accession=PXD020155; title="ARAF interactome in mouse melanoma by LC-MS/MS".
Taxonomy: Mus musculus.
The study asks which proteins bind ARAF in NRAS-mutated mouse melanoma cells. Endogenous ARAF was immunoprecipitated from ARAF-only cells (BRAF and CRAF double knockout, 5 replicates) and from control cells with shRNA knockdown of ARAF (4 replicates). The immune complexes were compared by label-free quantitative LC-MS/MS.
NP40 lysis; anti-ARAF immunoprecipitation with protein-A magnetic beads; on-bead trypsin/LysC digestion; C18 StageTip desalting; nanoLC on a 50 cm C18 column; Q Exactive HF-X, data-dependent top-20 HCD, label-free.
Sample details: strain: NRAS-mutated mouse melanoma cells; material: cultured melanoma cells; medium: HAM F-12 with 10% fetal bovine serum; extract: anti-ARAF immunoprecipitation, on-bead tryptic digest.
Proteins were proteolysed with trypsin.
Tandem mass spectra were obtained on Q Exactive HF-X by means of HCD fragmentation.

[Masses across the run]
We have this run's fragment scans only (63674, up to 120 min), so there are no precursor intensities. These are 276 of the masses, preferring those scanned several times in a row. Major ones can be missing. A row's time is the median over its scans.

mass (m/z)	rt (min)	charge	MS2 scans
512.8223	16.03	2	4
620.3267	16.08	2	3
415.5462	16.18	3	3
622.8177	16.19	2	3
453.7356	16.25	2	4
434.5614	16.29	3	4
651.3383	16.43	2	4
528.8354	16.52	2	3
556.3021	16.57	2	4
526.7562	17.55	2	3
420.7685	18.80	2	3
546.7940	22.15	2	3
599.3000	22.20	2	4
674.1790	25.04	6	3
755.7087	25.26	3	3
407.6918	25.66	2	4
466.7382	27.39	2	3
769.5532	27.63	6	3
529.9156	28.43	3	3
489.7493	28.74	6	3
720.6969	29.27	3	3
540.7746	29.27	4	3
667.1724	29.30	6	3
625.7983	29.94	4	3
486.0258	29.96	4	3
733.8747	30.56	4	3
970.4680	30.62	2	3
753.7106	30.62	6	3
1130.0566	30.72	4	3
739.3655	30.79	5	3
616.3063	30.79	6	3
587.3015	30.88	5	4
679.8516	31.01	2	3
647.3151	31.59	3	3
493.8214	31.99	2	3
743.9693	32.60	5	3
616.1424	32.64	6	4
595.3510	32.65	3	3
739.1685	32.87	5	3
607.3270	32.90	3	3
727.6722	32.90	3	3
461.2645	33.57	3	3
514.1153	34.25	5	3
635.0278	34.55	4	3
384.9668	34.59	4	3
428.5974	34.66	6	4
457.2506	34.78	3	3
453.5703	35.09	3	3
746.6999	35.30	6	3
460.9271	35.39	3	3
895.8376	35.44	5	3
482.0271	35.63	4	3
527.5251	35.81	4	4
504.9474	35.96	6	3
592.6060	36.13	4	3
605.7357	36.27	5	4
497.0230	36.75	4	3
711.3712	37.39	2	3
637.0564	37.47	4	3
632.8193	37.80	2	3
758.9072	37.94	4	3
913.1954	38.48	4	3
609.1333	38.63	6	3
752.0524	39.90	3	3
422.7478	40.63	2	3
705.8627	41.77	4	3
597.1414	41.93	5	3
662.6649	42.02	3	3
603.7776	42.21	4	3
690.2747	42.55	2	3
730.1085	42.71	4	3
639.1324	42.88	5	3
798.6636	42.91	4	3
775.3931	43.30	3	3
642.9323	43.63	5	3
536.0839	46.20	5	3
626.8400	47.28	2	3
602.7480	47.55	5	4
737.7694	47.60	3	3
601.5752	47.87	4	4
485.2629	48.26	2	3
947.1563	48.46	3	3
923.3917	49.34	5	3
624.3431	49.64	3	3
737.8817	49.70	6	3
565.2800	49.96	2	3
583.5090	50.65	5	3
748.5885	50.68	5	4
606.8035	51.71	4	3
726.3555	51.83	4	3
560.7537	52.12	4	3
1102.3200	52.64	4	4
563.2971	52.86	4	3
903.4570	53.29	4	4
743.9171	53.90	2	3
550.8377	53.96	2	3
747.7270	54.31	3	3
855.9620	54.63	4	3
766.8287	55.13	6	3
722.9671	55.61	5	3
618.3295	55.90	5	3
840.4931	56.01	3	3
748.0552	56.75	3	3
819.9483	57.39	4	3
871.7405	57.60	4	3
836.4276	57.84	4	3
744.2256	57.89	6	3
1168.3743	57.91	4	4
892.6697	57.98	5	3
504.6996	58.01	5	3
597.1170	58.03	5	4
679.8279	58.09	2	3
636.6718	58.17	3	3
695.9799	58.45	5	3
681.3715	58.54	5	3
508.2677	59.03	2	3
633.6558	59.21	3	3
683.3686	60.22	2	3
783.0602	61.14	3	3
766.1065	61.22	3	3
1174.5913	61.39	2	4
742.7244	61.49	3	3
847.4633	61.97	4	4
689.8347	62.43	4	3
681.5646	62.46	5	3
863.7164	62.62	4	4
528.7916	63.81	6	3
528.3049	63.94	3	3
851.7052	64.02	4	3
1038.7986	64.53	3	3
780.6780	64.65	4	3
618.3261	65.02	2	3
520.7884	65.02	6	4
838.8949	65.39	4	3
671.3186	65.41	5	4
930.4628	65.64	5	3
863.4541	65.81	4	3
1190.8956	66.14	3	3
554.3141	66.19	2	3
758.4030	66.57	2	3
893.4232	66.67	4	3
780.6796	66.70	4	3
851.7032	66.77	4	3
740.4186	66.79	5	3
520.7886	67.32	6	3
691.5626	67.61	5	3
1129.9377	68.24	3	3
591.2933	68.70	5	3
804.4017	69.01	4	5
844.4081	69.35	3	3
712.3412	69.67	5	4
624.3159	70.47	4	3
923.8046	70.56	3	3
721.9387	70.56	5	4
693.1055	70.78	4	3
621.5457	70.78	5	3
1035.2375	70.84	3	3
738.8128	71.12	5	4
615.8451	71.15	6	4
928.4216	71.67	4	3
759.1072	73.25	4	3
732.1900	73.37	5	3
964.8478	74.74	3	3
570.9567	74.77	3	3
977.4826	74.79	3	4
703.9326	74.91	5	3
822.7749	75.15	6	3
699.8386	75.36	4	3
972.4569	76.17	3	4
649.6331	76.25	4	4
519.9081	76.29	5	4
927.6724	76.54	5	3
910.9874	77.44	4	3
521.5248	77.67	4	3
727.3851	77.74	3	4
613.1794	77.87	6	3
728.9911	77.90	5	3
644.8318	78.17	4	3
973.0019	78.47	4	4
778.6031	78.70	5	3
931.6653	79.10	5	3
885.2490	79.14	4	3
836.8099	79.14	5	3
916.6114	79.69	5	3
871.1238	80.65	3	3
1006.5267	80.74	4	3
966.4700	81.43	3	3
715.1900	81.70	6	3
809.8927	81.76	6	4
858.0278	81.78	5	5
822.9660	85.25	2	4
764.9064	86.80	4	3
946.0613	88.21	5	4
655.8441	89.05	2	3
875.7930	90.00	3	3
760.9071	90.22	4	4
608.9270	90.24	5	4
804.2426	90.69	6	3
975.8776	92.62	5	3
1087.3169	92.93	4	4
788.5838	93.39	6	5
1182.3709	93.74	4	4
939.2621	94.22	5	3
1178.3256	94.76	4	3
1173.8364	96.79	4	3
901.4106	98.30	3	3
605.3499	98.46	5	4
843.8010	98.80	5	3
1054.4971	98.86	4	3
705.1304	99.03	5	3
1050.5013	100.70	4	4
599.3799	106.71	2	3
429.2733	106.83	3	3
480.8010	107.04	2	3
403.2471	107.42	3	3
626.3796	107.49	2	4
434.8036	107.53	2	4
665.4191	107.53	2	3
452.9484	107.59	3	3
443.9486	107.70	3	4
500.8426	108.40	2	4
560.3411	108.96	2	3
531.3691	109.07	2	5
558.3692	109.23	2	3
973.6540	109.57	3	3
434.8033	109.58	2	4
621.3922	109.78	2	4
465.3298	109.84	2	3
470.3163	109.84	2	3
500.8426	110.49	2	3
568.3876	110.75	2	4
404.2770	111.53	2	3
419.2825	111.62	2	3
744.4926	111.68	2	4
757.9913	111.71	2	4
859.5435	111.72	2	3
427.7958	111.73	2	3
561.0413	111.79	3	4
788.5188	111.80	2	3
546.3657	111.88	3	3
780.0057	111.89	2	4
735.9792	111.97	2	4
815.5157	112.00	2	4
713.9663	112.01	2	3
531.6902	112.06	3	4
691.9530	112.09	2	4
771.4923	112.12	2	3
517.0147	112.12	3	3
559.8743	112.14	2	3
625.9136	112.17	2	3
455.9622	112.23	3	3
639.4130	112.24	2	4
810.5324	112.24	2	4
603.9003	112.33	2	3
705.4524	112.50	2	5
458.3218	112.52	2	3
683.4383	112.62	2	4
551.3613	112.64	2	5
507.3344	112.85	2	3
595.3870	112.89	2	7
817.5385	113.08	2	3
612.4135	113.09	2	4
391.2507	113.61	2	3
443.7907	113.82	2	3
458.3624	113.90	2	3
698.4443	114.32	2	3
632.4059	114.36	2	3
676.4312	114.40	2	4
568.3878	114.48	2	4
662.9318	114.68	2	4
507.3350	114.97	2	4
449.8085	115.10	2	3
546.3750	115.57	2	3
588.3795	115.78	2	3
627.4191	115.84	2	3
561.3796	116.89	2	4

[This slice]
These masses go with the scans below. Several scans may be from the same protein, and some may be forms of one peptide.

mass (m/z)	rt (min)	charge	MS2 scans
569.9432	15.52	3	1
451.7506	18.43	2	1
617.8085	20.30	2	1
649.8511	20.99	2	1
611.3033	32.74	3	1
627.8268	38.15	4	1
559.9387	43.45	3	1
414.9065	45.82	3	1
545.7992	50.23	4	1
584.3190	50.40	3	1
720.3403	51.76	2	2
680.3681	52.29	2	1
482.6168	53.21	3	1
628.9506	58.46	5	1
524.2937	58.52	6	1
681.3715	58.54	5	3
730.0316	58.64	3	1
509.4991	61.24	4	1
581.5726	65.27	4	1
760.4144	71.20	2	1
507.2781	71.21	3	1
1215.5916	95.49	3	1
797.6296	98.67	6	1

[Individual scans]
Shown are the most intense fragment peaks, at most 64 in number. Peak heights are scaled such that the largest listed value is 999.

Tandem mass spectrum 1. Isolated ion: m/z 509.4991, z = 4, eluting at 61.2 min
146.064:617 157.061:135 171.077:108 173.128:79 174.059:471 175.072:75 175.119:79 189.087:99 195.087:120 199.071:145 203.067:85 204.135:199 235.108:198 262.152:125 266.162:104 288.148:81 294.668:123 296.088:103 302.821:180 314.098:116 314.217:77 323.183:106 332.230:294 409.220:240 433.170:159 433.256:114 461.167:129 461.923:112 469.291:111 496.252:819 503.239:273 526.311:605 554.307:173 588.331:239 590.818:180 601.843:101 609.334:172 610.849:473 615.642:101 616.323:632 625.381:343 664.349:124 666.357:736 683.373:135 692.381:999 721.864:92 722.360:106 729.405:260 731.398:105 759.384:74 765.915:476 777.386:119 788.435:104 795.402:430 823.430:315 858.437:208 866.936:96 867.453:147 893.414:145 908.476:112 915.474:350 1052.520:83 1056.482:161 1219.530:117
Candidate: (+42.01)-MESDFYLRYYVGHKGK
Confidence: 0.99
Other candidates: n/a
Source protein: Protein mago nashi homolog (Magoh, P61327)
Peak labels: 692.38 [y11^2+] | 146.06 [a1] | 526.31 [y5] | 765.92 [y12^2+] | 610.85 [y10^2+] | 174.06 [b1] | 625.38 [y6] | 823.43 [y13^2+] | 332.23 [y3] | 858.44 [y14-NH3^2+] | 204.14 [y2] | 554.31 [y9^2+] | 433.26 [int YLR] | 461.92 [y11^3+] | 469.29 [y4] | 323.18 [int GHK] | 788.44 [y7] | 314.22 [y3-H2O]
Apparently also in the isolation window: MRQSILEGLSFSR, 3+, precursor 508.60. Ions: 175.12 [y1] | 262.15 [y2] | 288.15 [b2] | 409.22 [y3] | 496.25 [y4] | 503.24 [b4] | 609.33 [y5] | 616.32 [b5] | 666.36 [y6] | 729.41 [b6] | 795.40 [y7] | 915.47 [b8]

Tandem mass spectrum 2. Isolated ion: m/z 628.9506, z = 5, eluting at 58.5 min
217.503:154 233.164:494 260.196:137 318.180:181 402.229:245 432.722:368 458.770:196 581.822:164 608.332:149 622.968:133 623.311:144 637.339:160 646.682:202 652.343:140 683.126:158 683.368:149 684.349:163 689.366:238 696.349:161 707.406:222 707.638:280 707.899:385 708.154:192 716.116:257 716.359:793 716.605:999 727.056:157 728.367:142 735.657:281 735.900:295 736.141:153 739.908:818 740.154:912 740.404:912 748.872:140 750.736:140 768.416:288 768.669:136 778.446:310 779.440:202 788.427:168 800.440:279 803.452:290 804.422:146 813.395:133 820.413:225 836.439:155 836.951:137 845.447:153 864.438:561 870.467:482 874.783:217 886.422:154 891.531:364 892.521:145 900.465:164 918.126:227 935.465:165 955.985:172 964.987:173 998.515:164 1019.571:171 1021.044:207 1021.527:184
Candidate: ALEVIRPAHILQEKEEQHQLAVNAYLK
Confidence: 0.90
Other candidates: n/a
Source protein: Eukaryotic translation initiation factor 3 subunit A (Eif3a, P23116)
Peak labels: 891.53 [y8] | 778.45 [y7] | 707.41 [y6] | 1021.04 [y17^2+] | 955.99 [y16-NH3^2+] | 1019.57 [y9] | 788.43 [b20^3+] | 900.47 [y15^2+] | 608.33 [y5] | 750.74 [b19^3+] | 260.20 [y2]

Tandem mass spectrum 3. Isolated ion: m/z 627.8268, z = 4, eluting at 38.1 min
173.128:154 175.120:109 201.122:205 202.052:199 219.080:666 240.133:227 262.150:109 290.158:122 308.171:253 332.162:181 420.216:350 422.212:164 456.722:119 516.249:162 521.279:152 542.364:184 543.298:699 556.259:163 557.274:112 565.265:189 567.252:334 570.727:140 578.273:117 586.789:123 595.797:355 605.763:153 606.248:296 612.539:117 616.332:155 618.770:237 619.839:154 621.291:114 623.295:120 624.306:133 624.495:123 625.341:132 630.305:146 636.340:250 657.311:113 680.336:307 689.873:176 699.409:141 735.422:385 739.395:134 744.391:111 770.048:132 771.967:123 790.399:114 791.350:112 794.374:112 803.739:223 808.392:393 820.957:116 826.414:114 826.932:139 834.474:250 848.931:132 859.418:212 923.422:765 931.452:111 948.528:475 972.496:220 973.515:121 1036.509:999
Candidate: VTFRHDSSTVEVQDDHIKGPLK
Confidence: 0.90
Other candidates: n/a
Source protein: AT-rich interactive domain-containing protein 4B (Arid4b, A2CG63)
Peak labels: 803.74 [y21^3+] | 201.12 [b2] | 542.36 [y5] | 689.87 [y12^2+] | 422.21 [b7^2+] | 516.25 [b9^2+] | 616.33 [y11-H2O^2+] | 173.13 [a2] | 630.31 [b11^2+] | 739.40 [y13^2+] | 625.34 [y11^2+] | 770.05 [y20^3+] | 456.72 [b8-H2O^2+] | 621.29 [b11-H2O^2+] | 557.27 [b10-NH3^2+]
Apparently also in the isolation window: AM(+15.99)LDQLM(+15.99)GTSR, 2+, precursor 627.79. Ions: 175.12 [y1] | 219.08 [b2] | 262.15 [y2] | 332.16 [b3] | 420.22 [y4] | 567.25 [y5] | 680.34 [y6] | 808.39 [y7] | 923.42 [y8] | 1036.51 [y9]

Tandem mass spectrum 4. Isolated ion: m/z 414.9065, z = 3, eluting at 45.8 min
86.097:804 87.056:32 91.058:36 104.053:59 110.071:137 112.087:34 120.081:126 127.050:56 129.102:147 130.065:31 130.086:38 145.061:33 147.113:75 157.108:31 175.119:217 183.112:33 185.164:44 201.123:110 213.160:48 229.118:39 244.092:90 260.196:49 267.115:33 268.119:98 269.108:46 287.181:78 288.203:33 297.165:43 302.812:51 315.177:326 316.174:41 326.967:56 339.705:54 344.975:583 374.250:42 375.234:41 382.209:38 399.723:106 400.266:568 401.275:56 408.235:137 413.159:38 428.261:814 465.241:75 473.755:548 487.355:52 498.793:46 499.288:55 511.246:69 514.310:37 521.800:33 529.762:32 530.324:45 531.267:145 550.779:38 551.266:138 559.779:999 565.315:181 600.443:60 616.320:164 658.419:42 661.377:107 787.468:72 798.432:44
Candidate: LDQVEKELLR
Confidence: 0.99
Other candidates: n/a
Source protein: ATP synthase peripheral stalk subunit OSCP, mitochondrial (Atp5po, Q9DB20)
Peak labels: 86.10 [imm(L/I)] | 175.12 [y1] | 565.32 [y9^2+] | 201.12 [a2] | 787.47 [y6] | 499.29 [y8-NH3^2+] | 498.79 [y8-H2O^2+] | 530.32 [y4] | 658.42 [y5] | 229.12 [b2] | 112.09 [imm(R-NH3)] | 288.20 [y2] | 157.11 [y1-H2O]

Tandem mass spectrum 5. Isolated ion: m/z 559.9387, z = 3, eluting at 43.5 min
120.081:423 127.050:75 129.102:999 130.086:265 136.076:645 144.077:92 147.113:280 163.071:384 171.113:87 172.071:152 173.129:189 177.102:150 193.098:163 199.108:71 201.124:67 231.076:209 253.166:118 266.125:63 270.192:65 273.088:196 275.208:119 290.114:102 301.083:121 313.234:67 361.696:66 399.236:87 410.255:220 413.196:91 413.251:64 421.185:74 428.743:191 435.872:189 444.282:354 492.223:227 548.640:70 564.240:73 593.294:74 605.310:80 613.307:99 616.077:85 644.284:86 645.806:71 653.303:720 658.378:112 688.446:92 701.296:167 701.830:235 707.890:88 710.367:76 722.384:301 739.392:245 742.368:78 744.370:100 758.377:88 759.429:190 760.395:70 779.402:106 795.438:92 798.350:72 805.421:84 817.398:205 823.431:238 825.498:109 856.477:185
Candidate: LRC(+47.98)AIHYREDPLSG
Confidence: 0.90
Other candidates: n/a
Source protein: HECT domain E3 ubiquitin protein ligase 4 (Hectd4, E9Q2E4)
Peak labels: 653.30 [b10^2+] | 136.08 [imm(Y)] | 163.07 [y2] | 701.83 [b11^2+] | 492.22 [b4] | 253.17 [b2-NH3] | 758.38 [b12^2+] | 605.31 [b5] | 742.37 [b6] | 421.19 [b3] | 564.24 [int YRED] | 270.19 [b2]

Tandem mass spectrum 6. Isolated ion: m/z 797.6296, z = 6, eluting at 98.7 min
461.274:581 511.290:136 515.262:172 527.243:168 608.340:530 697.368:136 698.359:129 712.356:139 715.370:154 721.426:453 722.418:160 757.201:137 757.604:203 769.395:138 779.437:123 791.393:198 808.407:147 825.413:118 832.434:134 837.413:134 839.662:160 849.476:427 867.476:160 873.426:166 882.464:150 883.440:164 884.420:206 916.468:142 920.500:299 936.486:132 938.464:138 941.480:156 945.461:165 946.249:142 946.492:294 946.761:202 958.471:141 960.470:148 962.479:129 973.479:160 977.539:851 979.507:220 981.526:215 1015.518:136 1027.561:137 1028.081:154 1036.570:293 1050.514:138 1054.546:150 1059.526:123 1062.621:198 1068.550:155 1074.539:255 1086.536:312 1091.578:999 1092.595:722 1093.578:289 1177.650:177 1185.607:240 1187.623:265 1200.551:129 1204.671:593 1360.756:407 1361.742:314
Candidate: none found
Seems to contain ions of: GFNPVTVNSLGVLNGAQLFSLNK, 3+, precursor 797.10. Ions: 461.27 [y4] | 515.26 [b5] | 608.34 [y5] | 721.43 [y6] | 977.54 [y9] | 1091.58 [y10] | 1204.67 [y11] | 1360.76 [y13]

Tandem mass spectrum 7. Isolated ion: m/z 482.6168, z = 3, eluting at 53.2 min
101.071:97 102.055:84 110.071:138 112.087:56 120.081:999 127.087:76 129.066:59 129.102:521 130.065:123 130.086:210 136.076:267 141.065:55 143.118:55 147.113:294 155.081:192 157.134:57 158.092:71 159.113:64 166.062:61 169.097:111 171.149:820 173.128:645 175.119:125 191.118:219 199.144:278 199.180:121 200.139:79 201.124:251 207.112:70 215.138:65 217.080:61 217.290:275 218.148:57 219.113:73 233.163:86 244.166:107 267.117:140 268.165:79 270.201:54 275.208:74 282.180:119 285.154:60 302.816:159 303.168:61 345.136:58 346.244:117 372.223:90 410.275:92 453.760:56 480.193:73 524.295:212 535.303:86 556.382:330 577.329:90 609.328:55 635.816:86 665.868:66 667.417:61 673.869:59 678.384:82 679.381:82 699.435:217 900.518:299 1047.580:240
Candidate: VVSLFSEQPLAKK
Confidence: 0.99
Other candidates: n/a
Source protein: Small ribosomal subunit protein mS33 (Mrps33, Q9D2R8)
Peak labels: 120.08 [imm(F)] | 171.15 [a2] | 129.10 [y1-H2O] | 556.38 [y5] | 900.52 [y8] | 147.11 [y1] | 199.14 [b2] | 1047.58 [y9] | 524.30 [y9^2+] | 130.09 [y1-NH3] | 282.18 [int PLA] | 346.24 [y3] | 101.07 [imm(Q)] | 410.28 [int PLAK] | 102.06 [imm(E)] | 268.17 [b3-H2O] | 275.21 [y2] | 667.42 [y6-NH3]

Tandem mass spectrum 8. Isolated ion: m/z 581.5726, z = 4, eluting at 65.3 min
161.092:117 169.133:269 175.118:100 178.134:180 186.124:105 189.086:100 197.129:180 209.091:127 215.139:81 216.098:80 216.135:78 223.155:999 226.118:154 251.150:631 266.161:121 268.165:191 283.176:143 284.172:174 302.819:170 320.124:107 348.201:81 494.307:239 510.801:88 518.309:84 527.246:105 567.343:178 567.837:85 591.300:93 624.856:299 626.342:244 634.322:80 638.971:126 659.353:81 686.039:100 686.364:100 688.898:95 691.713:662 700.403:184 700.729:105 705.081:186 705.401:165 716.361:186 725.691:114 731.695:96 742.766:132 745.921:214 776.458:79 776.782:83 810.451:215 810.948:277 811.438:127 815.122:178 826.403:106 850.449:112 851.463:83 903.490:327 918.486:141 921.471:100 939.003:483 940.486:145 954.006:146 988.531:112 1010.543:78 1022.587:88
Candidate: HIPVAWENKDIYAAAIRSLR
Confidence: 0.99
Other candidates: n/a
Source protein: HECT domain E3 ubiquitin protein ligase 4 (Hectd4, E9Q2E4)
Peak labels: 223.16 [a2] | 691.71 [y18^3+] | 251.15 [b2] | 939.00 [y16^2+] | 903.49 [y15^2+] | 624.86 [y11^2+] | 810.95 [y14^2+ isotope] | 169.13 [int PV-CO] | 626.34 [y16^3+] | 810.45 [y14^2+] | 745.92 [y13^2+] | 268.17 [int PVA] | 197.13 [int PV] | 567.34 [y10^2+] | 988.53 [y17^2+] | 686.36 [b6-H2O] | 175.12 [y1] | 688.90 [y12^2+] | 510.80 [y9^2+] | 518.31 [b5] | 659.35 [y17^3+] | 348.20 [b3]

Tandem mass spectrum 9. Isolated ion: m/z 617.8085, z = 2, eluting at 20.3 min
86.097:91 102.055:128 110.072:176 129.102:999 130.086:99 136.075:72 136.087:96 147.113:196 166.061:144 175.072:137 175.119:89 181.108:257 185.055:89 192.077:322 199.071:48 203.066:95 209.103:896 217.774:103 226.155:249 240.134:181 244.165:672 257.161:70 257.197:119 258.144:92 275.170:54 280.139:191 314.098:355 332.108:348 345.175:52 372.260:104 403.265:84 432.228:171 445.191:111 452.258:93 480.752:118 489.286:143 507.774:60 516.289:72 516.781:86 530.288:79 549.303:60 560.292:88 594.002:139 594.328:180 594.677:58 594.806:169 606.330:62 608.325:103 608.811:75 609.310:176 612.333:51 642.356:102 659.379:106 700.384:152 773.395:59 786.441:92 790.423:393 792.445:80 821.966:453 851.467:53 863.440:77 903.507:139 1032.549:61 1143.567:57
Candidate: DSEIMQQKQK
Confidence: 0.99
Other candidates: n/a
Source protein: Small EDRK-rich factor 2 (Serf2, P84102) (or a close relative)
Peak labels: 129.10 [y1-H2O] | 790.42 [y6] | 314.10 [b3-H2O] | 332.11 [b3] | 147.11 [y1] | 903.51 [y7] | 175.07 [a2] | 102.06 [imm(E)] | 445.19 [b4] | 659.38 [y5] | 642.36 [y5-NH3] | 130.09 [y1-NH3] | 203.07 [b2] | 452.26 [y7^2+] | 258.14 [y2-NH3] | 86.10 [imm(L/I)] | 185.06 [b2-H2O] | 560.29 [y9^2+] | 516.78 [y8^2+] | 403.27 [y3] | 257.16 [y2-H2O] | 1032.55 [y8] | 507.77 [y8-H2O^2+] | 773.40 [y6-NH3] | 275.17 [y2]

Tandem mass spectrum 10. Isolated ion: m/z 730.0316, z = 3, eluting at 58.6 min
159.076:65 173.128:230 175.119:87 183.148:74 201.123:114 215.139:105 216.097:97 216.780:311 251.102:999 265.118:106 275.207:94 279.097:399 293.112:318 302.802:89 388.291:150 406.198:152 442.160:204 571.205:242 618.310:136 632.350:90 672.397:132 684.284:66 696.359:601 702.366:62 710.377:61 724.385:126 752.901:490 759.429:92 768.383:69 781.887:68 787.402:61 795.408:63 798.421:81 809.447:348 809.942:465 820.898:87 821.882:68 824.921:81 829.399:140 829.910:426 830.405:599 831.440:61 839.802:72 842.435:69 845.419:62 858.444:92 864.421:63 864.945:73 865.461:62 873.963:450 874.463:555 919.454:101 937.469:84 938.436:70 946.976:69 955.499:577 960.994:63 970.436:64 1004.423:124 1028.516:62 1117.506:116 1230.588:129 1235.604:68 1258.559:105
Candidate: DYYEILGVSRSASDEDLKK
Confidence: 0.99
Other candidates: n/a
Source protein: DnaJ homolog subfamily B member 12 (Dnajb12, Q9QYI4)
Peak labels: 251.10 [a2] | 696.36 [y13^2+] | 955.50 [y17^2+] | 874.46 [y16^2+ isotope] | 752.90 [y14^2+] | 809.94 [y15^2+ isotope] | 873.96 [y16^2+] | 279.10 [b2] | 809.45 [y15^2+] | 293.11 [int YE] | 571.21 [b4] | 442.16 [b3] | 406.20 [int YEI] | 388.29 [y3] | 618.31 [y11^2+] | 265.12 [int YE-CO] | 275.21 [y2] | 946.98 [y17-NH3^2+] | 684.28 [b5] | 159.08 [int SA] | 865.46 [y16-NH3^2+] | 1028.52 [y18-NH3^2+]

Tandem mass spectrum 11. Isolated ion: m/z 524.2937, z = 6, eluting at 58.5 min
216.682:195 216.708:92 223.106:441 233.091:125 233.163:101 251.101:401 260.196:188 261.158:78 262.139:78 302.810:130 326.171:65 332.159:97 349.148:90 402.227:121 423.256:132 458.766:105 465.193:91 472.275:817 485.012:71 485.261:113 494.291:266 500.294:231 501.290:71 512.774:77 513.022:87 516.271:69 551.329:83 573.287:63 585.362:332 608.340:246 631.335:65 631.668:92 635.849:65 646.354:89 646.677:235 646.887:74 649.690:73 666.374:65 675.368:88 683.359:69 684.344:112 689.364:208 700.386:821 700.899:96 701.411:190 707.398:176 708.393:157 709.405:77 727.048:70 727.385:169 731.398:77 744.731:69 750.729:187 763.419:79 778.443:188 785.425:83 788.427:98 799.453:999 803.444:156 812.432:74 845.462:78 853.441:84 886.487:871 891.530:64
Same neutral mass as scan 2, at another charge and at about the same time. Shared peaks include that scan's b19^3+, b20^3+, y2, y5, y6, y7 and y8.
Candidate: ALEVIRPAHILQEKEEQHQLAVNAYLK
Confidence: 0.90
Other candidates: n/a
Source protein: Eukaryotic translation initiation factor 3 subunit A (Eif3a, P23116)
Peak labels: 494.29 [y4] | 608.34 [y5] | 778.44 [y7] | 260.20 [y2] | 750.73 [b19^3+] | 707.40 [y6] | 423.26 [y3] | 788.43 [b20^3+] | 891.53 [y8]
Apparently also in the isolation window: YSVDIPLDK, 2+, precursor 525.28. Ions: 251.10 [b2] | 262.14 [y2] | 465.19 [b4] | 472.28 [y4] | 700.39 [y6] | 799.45 [y7] | 886.49 [y8]

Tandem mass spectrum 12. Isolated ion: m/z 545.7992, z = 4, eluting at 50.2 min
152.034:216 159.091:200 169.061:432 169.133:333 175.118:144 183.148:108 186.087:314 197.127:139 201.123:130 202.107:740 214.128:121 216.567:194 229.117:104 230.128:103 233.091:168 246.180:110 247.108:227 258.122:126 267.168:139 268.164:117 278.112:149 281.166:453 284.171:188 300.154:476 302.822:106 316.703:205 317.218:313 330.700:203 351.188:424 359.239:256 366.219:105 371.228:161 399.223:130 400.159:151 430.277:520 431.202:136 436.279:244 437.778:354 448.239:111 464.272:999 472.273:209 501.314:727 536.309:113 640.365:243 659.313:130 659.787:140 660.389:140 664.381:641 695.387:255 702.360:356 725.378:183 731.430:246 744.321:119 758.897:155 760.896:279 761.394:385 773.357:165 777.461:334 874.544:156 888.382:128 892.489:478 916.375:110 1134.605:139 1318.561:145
Candidate: GRHIPVAWENKDIYAAAIR
Confidence: 0.99
Other candidates: n/a
Source protein: HECT domain E3 ubiquitin protein ligase 4 (Hectd4, E9Q2E4)
Peak labels: 464.27 [b4] | 501.31 [y5] | 664.38 [y6] | 430.28 [y4] | 892.49 [y8] | 281.17 [b5^2+] | 351.19 [b3] | 761.39 [y13^2+ isotope] | 702.36 [b12^2+] | 777.46 [y7] | 169.13 [int PV-CO] | 760.90 [y13^2+] | 359.24 [y3] | 731.43 [b7] | 436.28 [a4] | 330.70 [b6^2+] | 159.09 [imm(W)] | 725.38 [y12^2+] | 758.90 [b13^2+] | 175.12 [y1] | 660.39 [b6] | 197.13 [int PV] | 201.12 [int DI-CO] | 258.12 [int AW] | 214.13 [b2] | 268.16 [int PVA] | 366.22 [b7^2+] | 229.12 [int DI] | 230.13 [int AW-CO]

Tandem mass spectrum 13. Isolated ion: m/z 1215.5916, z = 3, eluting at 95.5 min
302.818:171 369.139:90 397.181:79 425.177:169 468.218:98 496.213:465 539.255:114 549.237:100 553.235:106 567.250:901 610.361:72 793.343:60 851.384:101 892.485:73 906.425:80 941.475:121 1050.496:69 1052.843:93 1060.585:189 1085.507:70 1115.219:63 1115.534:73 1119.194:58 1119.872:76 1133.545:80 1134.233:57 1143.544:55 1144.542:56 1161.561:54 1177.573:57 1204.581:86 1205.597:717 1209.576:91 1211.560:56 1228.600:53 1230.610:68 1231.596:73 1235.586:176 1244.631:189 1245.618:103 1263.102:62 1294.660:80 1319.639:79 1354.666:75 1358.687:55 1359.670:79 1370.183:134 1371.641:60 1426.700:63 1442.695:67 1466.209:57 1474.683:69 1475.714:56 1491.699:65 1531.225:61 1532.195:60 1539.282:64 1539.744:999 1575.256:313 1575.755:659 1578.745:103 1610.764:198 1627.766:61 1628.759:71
Candidate: TADHAAPEITLDPLEIVGGEIRASENSYFCQAAR
Confidence: 0.90
Other candidates: n/a
Source protein: HECT domain E3 ubiquitin protein ligase 4 (Hectd4, E9Q2E4)
Peak labels: 1539.74 [y28^2+] | 567.25 [b6] | 1205.60 [y22^2+] | 1575.76 [y29^2+ isotope] | 496.21 [b5] | 1575.26 [y29^2+] | 1235.59 [b12] | 425.18 [b4] | 1370.18 [y25^2+] | 539.26 [a6] | 549.24 [b6-H2O] | 468.22 [a5] | 1209.58 [prec-H2O^3+] | 906.43 [b9] | 1319.64 [y24^2+] | 397.18 [b8^2+] | 1426.70 [y26^2+] | 1263.10 [y23^2+] | 1531.23 [y28-NH3^2+] | 793.34 [b8] | 1475.71 [b28^2+]

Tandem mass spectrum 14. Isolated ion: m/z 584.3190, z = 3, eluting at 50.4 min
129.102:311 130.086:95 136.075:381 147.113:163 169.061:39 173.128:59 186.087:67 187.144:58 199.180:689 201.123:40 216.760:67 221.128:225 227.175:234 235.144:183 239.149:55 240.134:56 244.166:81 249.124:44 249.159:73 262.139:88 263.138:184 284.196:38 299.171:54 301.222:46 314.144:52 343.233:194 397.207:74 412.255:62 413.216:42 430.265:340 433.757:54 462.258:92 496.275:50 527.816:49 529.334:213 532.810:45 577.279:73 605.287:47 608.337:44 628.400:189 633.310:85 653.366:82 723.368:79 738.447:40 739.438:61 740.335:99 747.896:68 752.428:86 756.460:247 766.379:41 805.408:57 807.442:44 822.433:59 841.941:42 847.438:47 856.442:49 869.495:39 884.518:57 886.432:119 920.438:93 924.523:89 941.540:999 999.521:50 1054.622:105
Candidate: KQPALDVLYDVM(+15.99)KSK
Confidence: 0.99
Other candidates: n/a
Source protein: Eukaryotic translation initiation factor 3 subunit A (Eif3a, P23116)
Peak labels: 136.08 [imm(Y)] | 129.10 [y1-H2O] | 147.11 [y1] | 886.43 [y7] | 130.09 [y1-NH3] | 752.43 [b7] | 653.37 [b6] | 723.37 [y6] | 747.90 [y13^2+] | 822.43 [y7-CH4SO] | 240.13 [b2-NH3] | 239.15 [b2-H2O] | 999.52 [y8] | 608.34 [y5]
Apparently also in the isolation window: LLGQQVVSPVK, 2+, precursor 584.36. Ions: 227.18 [b2] | 284.20 [b3] | 343.23 [y3] | 412.26 [b4] | 430.27 [y4] | 529.33 [y5] | 628.40 [y6] | 738.45 [b7] | 756.46 [y7] | 884.52 [y8] | 941.54 [y9] | 1054.62 [y10]

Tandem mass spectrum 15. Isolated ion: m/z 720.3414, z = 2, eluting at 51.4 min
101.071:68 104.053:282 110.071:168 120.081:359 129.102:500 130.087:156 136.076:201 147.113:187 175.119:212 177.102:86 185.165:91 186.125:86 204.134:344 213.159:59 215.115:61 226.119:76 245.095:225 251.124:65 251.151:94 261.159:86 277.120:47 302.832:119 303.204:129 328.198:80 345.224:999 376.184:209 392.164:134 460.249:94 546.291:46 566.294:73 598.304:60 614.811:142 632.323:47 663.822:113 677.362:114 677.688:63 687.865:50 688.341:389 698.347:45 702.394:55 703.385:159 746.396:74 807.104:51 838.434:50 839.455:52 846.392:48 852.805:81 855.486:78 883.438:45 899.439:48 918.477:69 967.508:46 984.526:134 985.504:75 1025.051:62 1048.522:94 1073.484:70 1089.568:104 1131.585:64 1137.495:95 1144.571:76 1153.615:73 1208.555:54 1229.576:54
Candidate: (+42.01)-AMFEQM(+15.99)RANVGK
Confidence: 0.99
Other candidates: n/a
Source protein: Eukaryotic translation initiation factor 3 subunit K (Eif3k, Q9DBZ5)
Peak labels: 129.10 [y1-H2O] | 688.34 [prec-CH4SO^2+] | 120.08 [imm(F)] | 204.13 [y2] | 104.05 [imm(M)] | 245.10 [b2] | 147.11 [y1] | 130.09 [y1-NH3] | 392.16 [b3] | 984.53 [y9-CH4SO] | 303.20 [y3] | 663.82 [y11^2+] | 1137.50 [b9] | 1048.52 [y9] | 460.25 [y8^2+] | 186.13 [y2-H2O] | 855.49 [y8-CH4SO] | 1073.48 [b9-CH4SO] | 101.07 [imm(Q)] | 598.30 [y10^2+] | 1229.58 [b11-CH4SO]

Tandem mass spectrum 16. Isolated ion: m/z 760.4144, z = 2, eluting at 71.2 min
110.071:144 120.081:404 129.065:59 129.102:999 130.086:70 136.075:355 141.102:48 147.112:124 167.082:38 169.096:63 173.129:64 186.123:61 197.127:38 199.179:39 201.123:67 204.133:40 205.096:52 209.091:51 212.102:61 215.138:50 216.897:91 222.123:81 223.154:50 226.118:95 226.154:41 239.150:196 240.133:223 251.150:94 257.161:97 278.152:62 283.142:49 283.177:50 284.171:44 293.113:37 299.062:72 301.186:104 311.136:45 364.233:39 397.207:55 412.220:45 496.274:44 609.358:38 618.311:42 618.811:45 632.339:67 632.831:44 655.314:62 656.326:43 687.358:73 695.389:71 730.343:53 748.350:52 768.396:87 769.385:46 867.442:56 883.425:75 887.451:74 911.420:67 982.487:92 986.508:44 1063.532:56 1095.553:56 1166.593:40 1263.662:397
Relative to scan 14, the neutral mass is about 231.12 Da lighter. Shared peaks include scan 14's y1. Shifted by that mass, divided by the ion's charge: that scan's y7 to 655.31 (y5 here), y8 to 768.40 (y6 here), y13^2+ to 632.34 (y11^2+ here).
Candidate: KQPALDVLYDVMK
Confidence: 0.99
Other candidates: n/a
Source protein: Eukaryotic translation initiation factor 3 subunit A (Eif3a, P23116)
Peak labels: 129.10 [y1-H2O] | 1263.66 [y11] | 136.08 [imm(Y)] | 240.13 [b2-NH3] | 239.15 [b2-H2O] | 147.11 [y1] | 257.16 [b2] | 982.49 [y8] | 768.40 [y6] | 687.36 [b12^2+] | 130.09 [y1-NH3] | 632.34 [y11^2+] | 278.15 [y2] | 655.31 [y5] | 397.21 [int PALD] | 496.27 [int PALDV] | 609.36 [int PALDVL]

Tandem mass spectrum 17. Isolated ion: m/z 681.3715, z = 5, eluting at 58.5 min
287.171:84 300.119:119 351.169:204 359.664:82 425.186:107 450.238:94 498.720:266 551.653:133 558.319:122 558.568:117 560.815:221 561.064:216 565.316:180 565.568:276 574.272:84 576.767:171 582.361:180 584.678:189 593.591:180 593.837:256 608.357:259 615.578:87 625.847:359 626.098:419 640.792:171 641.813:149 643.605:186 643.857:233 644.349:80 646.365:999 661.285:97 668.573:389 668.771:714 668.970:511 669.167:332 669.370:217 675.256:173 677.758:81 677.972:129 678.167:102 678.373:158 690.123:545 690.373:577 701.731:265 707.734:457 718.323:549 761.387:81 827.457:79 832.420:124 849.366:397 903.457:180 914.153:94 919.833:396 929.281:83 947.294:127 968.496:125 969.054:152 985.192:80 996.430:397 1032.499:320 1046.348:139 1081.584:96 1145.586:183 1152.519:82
Candidate: unknown

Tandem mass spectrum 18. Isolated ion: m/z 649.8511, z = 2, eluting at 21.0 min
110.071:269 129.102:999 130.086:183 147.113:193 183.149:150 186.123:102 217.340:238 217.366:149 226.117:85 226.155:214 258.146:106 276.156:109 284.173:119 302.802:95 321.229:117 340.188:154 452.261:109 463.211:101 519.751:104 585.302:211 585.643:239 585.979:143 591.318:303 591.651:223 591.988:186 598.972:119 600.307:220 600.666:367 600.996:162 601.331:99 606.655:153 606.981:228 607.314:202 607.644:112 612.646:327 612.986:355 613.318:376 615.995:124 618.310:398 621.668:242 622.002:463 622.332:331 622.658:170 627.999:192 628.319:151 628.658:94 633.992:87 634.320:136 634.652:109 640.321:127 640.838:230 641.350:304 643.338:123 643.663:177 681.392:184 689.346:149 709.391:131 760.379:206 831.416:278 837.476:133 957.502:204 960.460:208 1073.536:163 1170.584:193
Candidate: KPEKEKPEGEK
Confidence: 0.60
Other candidates: KFLDGIYVSEK 0.05; none of these 0.35
Source protein: H2B.W histone 2 (H2bw2, Q9DAB5), if the peptide is right
Peak labels for the leading candidate: 129.10 [y1-H2O] | 641.35 [prec-NH3^2+] | 640.84 [prec-H2O^2+] | 226.16 [b2] | 147.11 [y1] | 1170.58 [y10] | 130.09 [y1-NH3] | 1073.54 [y9] | 837.48 [b7] | 276.16 [y2] | 258.15 [y2-H2O]

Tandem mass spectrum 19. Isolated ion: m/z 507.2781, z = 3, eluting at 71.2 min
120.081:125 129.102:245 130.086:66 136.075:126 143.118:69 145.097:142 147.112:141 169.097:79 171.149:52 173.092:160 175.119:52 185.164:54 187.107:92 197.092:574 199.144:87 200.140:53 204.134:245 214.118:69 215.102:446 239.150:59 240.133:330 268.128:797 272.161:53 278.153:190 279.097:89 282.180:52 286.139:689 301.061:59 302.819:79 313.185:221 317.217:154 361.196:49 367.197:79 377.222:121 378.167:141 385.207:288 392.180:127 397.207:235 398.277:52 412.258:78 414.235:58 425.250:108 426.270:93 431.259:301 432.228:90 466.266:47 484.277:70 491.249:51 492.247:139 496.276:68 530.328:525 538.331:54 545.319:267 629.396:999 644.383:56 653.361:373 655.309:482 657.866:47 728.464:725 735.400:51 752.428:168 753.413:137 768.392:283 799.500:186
The same neutral mass as scan 16, at another charge and at about the same time. Shared peaks include that scan's y1, y2, y5 and y6.
Candidate: KQPALDVLYDVMK
Confidence: 0.99
Other candidates: n/a
Source protein: Eukaryotic translation initiation factor 3 subunit A (Eif3a, P23116)
Peak labels: 655.31 [y5] | 653.36 [b6] | 240.13 [b2-NH3] | 768.39 [y6] | 129.10 [y1-H2O] | 397.21 [int PALD] | 278.15 [y2] | 752.43 [b7] | 147.11 [y1] | 378.17 [int YDV] | 492.25 [y4] | 392.18 [int LYD] | 136.08 [imm(Y)] | 120.08 [b2-H2O^2+] | 377.22 [y3] | 425.25 [b4] | 169.10 [b3-NH3^2+] | 496.28 [int PALDV] | 130.09 [y1-NH3] | 239.15 [b2-H2O] | 538.33 [b5] | 282.18 [int PAL] | 491.25 [int DVLY] | 735.40 [b7-NH3]

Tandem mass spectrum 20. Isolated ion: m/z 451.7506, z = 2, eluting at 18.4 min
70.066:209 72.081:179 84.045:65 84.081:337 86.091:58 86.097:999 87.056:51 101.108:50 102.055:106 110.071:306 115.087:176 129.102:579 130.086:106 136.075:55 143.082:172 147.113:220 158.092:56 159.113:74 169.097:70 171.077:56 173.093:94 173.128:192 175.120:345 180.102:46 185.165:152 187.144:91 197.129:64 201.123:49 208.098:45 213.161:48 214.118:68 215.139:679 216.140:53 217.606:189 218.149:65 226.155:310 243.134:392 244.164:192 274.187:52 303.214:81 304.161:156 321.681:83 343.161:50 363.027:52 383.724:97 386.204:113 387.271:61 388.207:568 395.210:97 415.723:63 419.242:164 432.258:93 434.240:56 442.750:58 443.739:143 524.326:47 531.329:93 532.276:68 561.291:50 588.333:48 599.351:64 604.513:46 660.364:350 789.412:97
Candidate: LEEVERK
Confidence: 0.90
Other candidates: n/a
Source protein: Eukaryotic translation initiation factor 3 subunit A (Eif3a, P23116)
Peak labels: 86.10 [imm(L/I)] | 215.14 [a2] | 129.10 [y1-H2O] | 243.13 [b2] | 660.36 [y5] | 84.08 [imm(K-NH3)] | 147.11 [y1] | 72.08 [imm(V)] | 386.20 [y6-H2O^2+] | 102.06 [imm(E)] | 130.09 [y1-NH3] | 395.21 [y6^2+] | 789.41 [y6] | 531.33 [y4] | 432.26 [y3] | 321.68 [y5-H2O^2+] | 303.21 [y2] | 84.05 [imm(E-H2O)] | 442.75 [prec-H2O^2+] | 101.11 [imm(K)]

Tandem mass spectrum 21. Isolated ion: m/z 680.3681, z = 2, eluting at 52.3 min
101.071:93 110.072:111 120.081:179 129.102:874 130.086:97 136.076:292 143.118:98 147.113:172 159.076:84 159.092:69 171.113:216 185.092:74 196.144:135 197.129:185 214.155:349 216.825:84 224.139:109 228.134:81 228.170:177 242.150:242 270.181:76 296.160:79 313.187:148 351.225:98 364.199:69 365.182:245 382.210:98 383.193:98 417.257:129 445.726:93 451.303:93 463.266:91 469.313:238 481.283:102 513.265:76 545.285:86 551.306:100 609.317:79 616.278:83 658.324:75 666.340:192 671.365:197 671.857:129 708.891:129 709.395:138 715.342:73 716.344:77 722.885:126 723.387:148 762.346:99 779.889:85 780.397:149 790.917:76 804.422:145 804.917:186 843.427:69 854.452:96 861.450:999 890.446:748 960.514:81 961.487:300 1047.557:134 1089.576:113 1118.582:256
Candidate: QLASVPSSQLCVK
Confidence: 0.90
Other candidates: n/a
Source protein: HECT domain E3 ubiquitin protein ligase 4 (Hectd4, E9Q2E4)
Peak labels: 861.45 [y8] | 129.10 [y1-H2O] | 214.16 [a2] | 1118.58 [y11] | 242.15 [b2] | 671.37 [prec-H2O^2+] | 666.34 [b7-NH3] | 228.17 [y2-H2O] | 147.11 [y1] | 313.19 [b3] | 1047.56 [y10] | 671.86 [prec-NH3^2+] | 224.14 [b2-H2O] | 382.21 [b4-H2O] | 383.19 [b4-NH3] | 130.09 [y1-NH3] | 101.07 [a1] | 616.28 [int PSSQLC] | 960.51 [y9] | 296.16 [b3-NH3] | 513.27 [int PSSQL]

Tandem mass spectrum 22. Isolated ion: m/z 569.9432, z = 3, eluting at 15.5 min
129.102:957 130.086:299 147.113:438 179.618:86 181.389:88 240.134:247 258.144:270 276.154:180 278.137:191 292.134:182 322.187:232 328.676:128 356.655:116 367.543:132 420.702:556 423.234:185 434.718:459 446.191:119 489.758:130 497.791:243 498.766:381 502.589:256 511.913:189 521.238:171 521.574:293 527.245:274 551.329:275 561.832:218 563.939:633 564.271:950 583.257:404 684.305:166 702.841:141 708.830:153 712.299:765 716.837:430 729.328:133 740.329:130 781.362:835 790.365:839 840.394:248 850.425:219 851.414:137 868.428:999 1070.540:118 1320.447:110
Candidate: SDRSHEKPDRSHEK
Confidence: 0.99
Other candidates: n/a
Source protein: Polyglutamine-binding protein 1 (Pqbp1, Q91VJ5)
Peak labels: 868.43 [y7] | 129.10 [y1-H2O] | 564.27 [prec-NH3^3+] | 781.36 [b13^2+] | 712.30 [b6] | 563.94 [prec-H2O^3+] | 420.70 [b7^2+] | 434.72 [y7^2+] | 147.11 [y1] | 716.84 [b12^2+] | 583.26 [b5] | 498.77 [y8^2+] | 130.09 [y1-NH3] | 258.14 [y2-H2O] | 502.59 [y12^3+] | 840.39 [b7] | 850.43 [y7-H2O] | 292.13 [b5^2+] | 276.15 [y2] | 684.31 [a6] | 489.76 [y8-H2O^2+] | 328.68 [y5^2+] | 356.66 [b6^2+]

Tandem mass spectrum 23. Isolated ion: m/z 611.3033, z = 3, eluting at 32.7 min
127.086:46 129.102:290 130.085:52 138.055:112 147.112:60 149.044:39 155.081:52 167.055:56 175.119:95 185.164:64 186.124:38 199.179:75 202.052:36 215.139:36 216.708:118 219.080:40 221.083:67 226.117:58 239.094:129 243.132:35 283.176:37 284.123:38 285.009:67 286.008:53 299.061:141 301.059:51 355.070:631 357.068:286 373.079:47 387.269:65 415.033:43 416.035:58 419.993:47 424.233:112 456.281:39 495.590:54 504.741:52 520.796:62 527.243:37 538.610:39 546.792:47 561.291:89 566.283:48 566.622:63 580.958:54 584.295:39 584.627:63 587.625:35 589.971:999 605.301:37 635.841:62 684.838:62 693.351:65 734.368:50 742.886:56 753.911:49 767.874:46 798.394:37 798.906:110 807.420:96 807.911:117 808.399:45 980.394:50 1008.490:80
Candidate: AM(+15.99)EVDTEERPRDLVR
Confidence: 0.90
Other candidates: n/a
Source protein: Nucleolar protein 16 (Nop16, Q9CPT5)
Peak labels: 589.97 [prec-CH4SO^3+] | 798.91 [y13-NH3^2+] | 807.42 [y13^2+] | 175.12 [y1] | 693.35 [y11^2+] | 387.27 [y3] | 520.80 [y8^2+] | 635.84 [y10^2+] | 684.84 [y11-NH3^2+] | 742.89 [y12^2+] | 155.08 [b2-CH4SO] | 734.37 [y12-NH3^2+] | 219.08 [b2] | 456.28 [y7^2+] | 538.61 [y13^3+] | 284.12 [b3-CH4SO] | 798.39 [y13-H2O^2+] | 605.30 [prec-H2O^3+] | 587.63 [y14^3+]

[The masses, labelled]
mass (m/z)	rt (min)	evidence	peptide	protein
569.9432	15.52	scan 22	SDRSHEKPDRSHEK	Pqbp1
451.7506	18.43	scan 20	LEEVERK	Eif3a
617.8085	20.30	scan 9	DSEIMQQKQK	Serf2 (or a close relative)
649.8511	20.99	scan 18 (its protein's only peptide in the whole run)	KPEKEKPEGEK (uncertain)	H2bw2, if the peptide is right (rests on one peptide)
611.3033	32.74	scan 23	AM(+15.99)EVDTEERPRDLVR	Nop16
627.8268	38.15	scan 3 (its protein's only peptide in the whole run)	VTFRHDSSTVEVQDDHIKGPLK	Arid4b (rests on one peptide)
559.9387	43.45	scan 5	LRC(+47.98)AIHYREDPLSG	Hectd4
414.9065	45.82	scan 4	LDQVEKELLR	Atp5po
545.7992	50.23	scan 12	GRHIPVAWENKDIYAAAIR	Hectd4
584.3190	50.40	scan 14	KQPALDVLYDVM(+15.99)KSK	Eif3a
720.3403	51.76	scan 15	(+42.01)-AMFEQM(+15.99)RANVGK	Eif3k
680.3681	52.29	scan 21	QLASVPSSQLCVK	Hectd4
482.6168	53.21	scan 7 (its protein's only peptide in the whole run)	VVSLFSEQPLAKK	Mrps33 (rests on one peptide)
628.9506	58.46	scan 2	ALEVIRPAHILQEKEEQHQLAVNAYLK	Eif3a
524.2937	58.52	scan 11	ALEVIRPAHILQEKEEQHQLAVNAYLK	Eif3a
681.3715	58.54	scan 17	unknown	-
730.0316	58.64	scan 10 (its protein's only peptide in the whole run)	DYYEILGVSRSASDEDLKK	Dnajb12 (rests on one peptide)
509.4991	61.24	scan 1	(+42.01)-MESDFYLRYYVGHKGK	Magoh
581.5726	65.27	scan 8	HIPVAWENKDIYAAAIRSLR	Hectd4
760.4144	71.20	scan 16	KQPALDVLYDVMK	Eif3a
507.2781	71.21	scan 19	KQPALDVLYDVMK	Eif3a
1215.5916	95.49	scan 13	TADHAAPEITLDPLEIVGGEIRASENSYFCQAAR	Hectd4
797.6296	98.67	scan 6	unknown	-

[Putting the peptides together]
- Scans 2, 11, 14, 16, 19 and 20: 4 peptides of Eukaryotic translation initiation factor 3 subunit A (Eif3a, P23116). These scans cover residues 24-38, 533-559 and 851-857 of its 1344 residues.
- Scans 5, 8, 12, 13 and 21: 5 peptides of HECT domain E3 ubiquitin protein ligase 4 (Hectd4, E9Q2E4). These scans cover residues 4001-4047, 4228-4249 and 4405-4418 of its 4418 residues.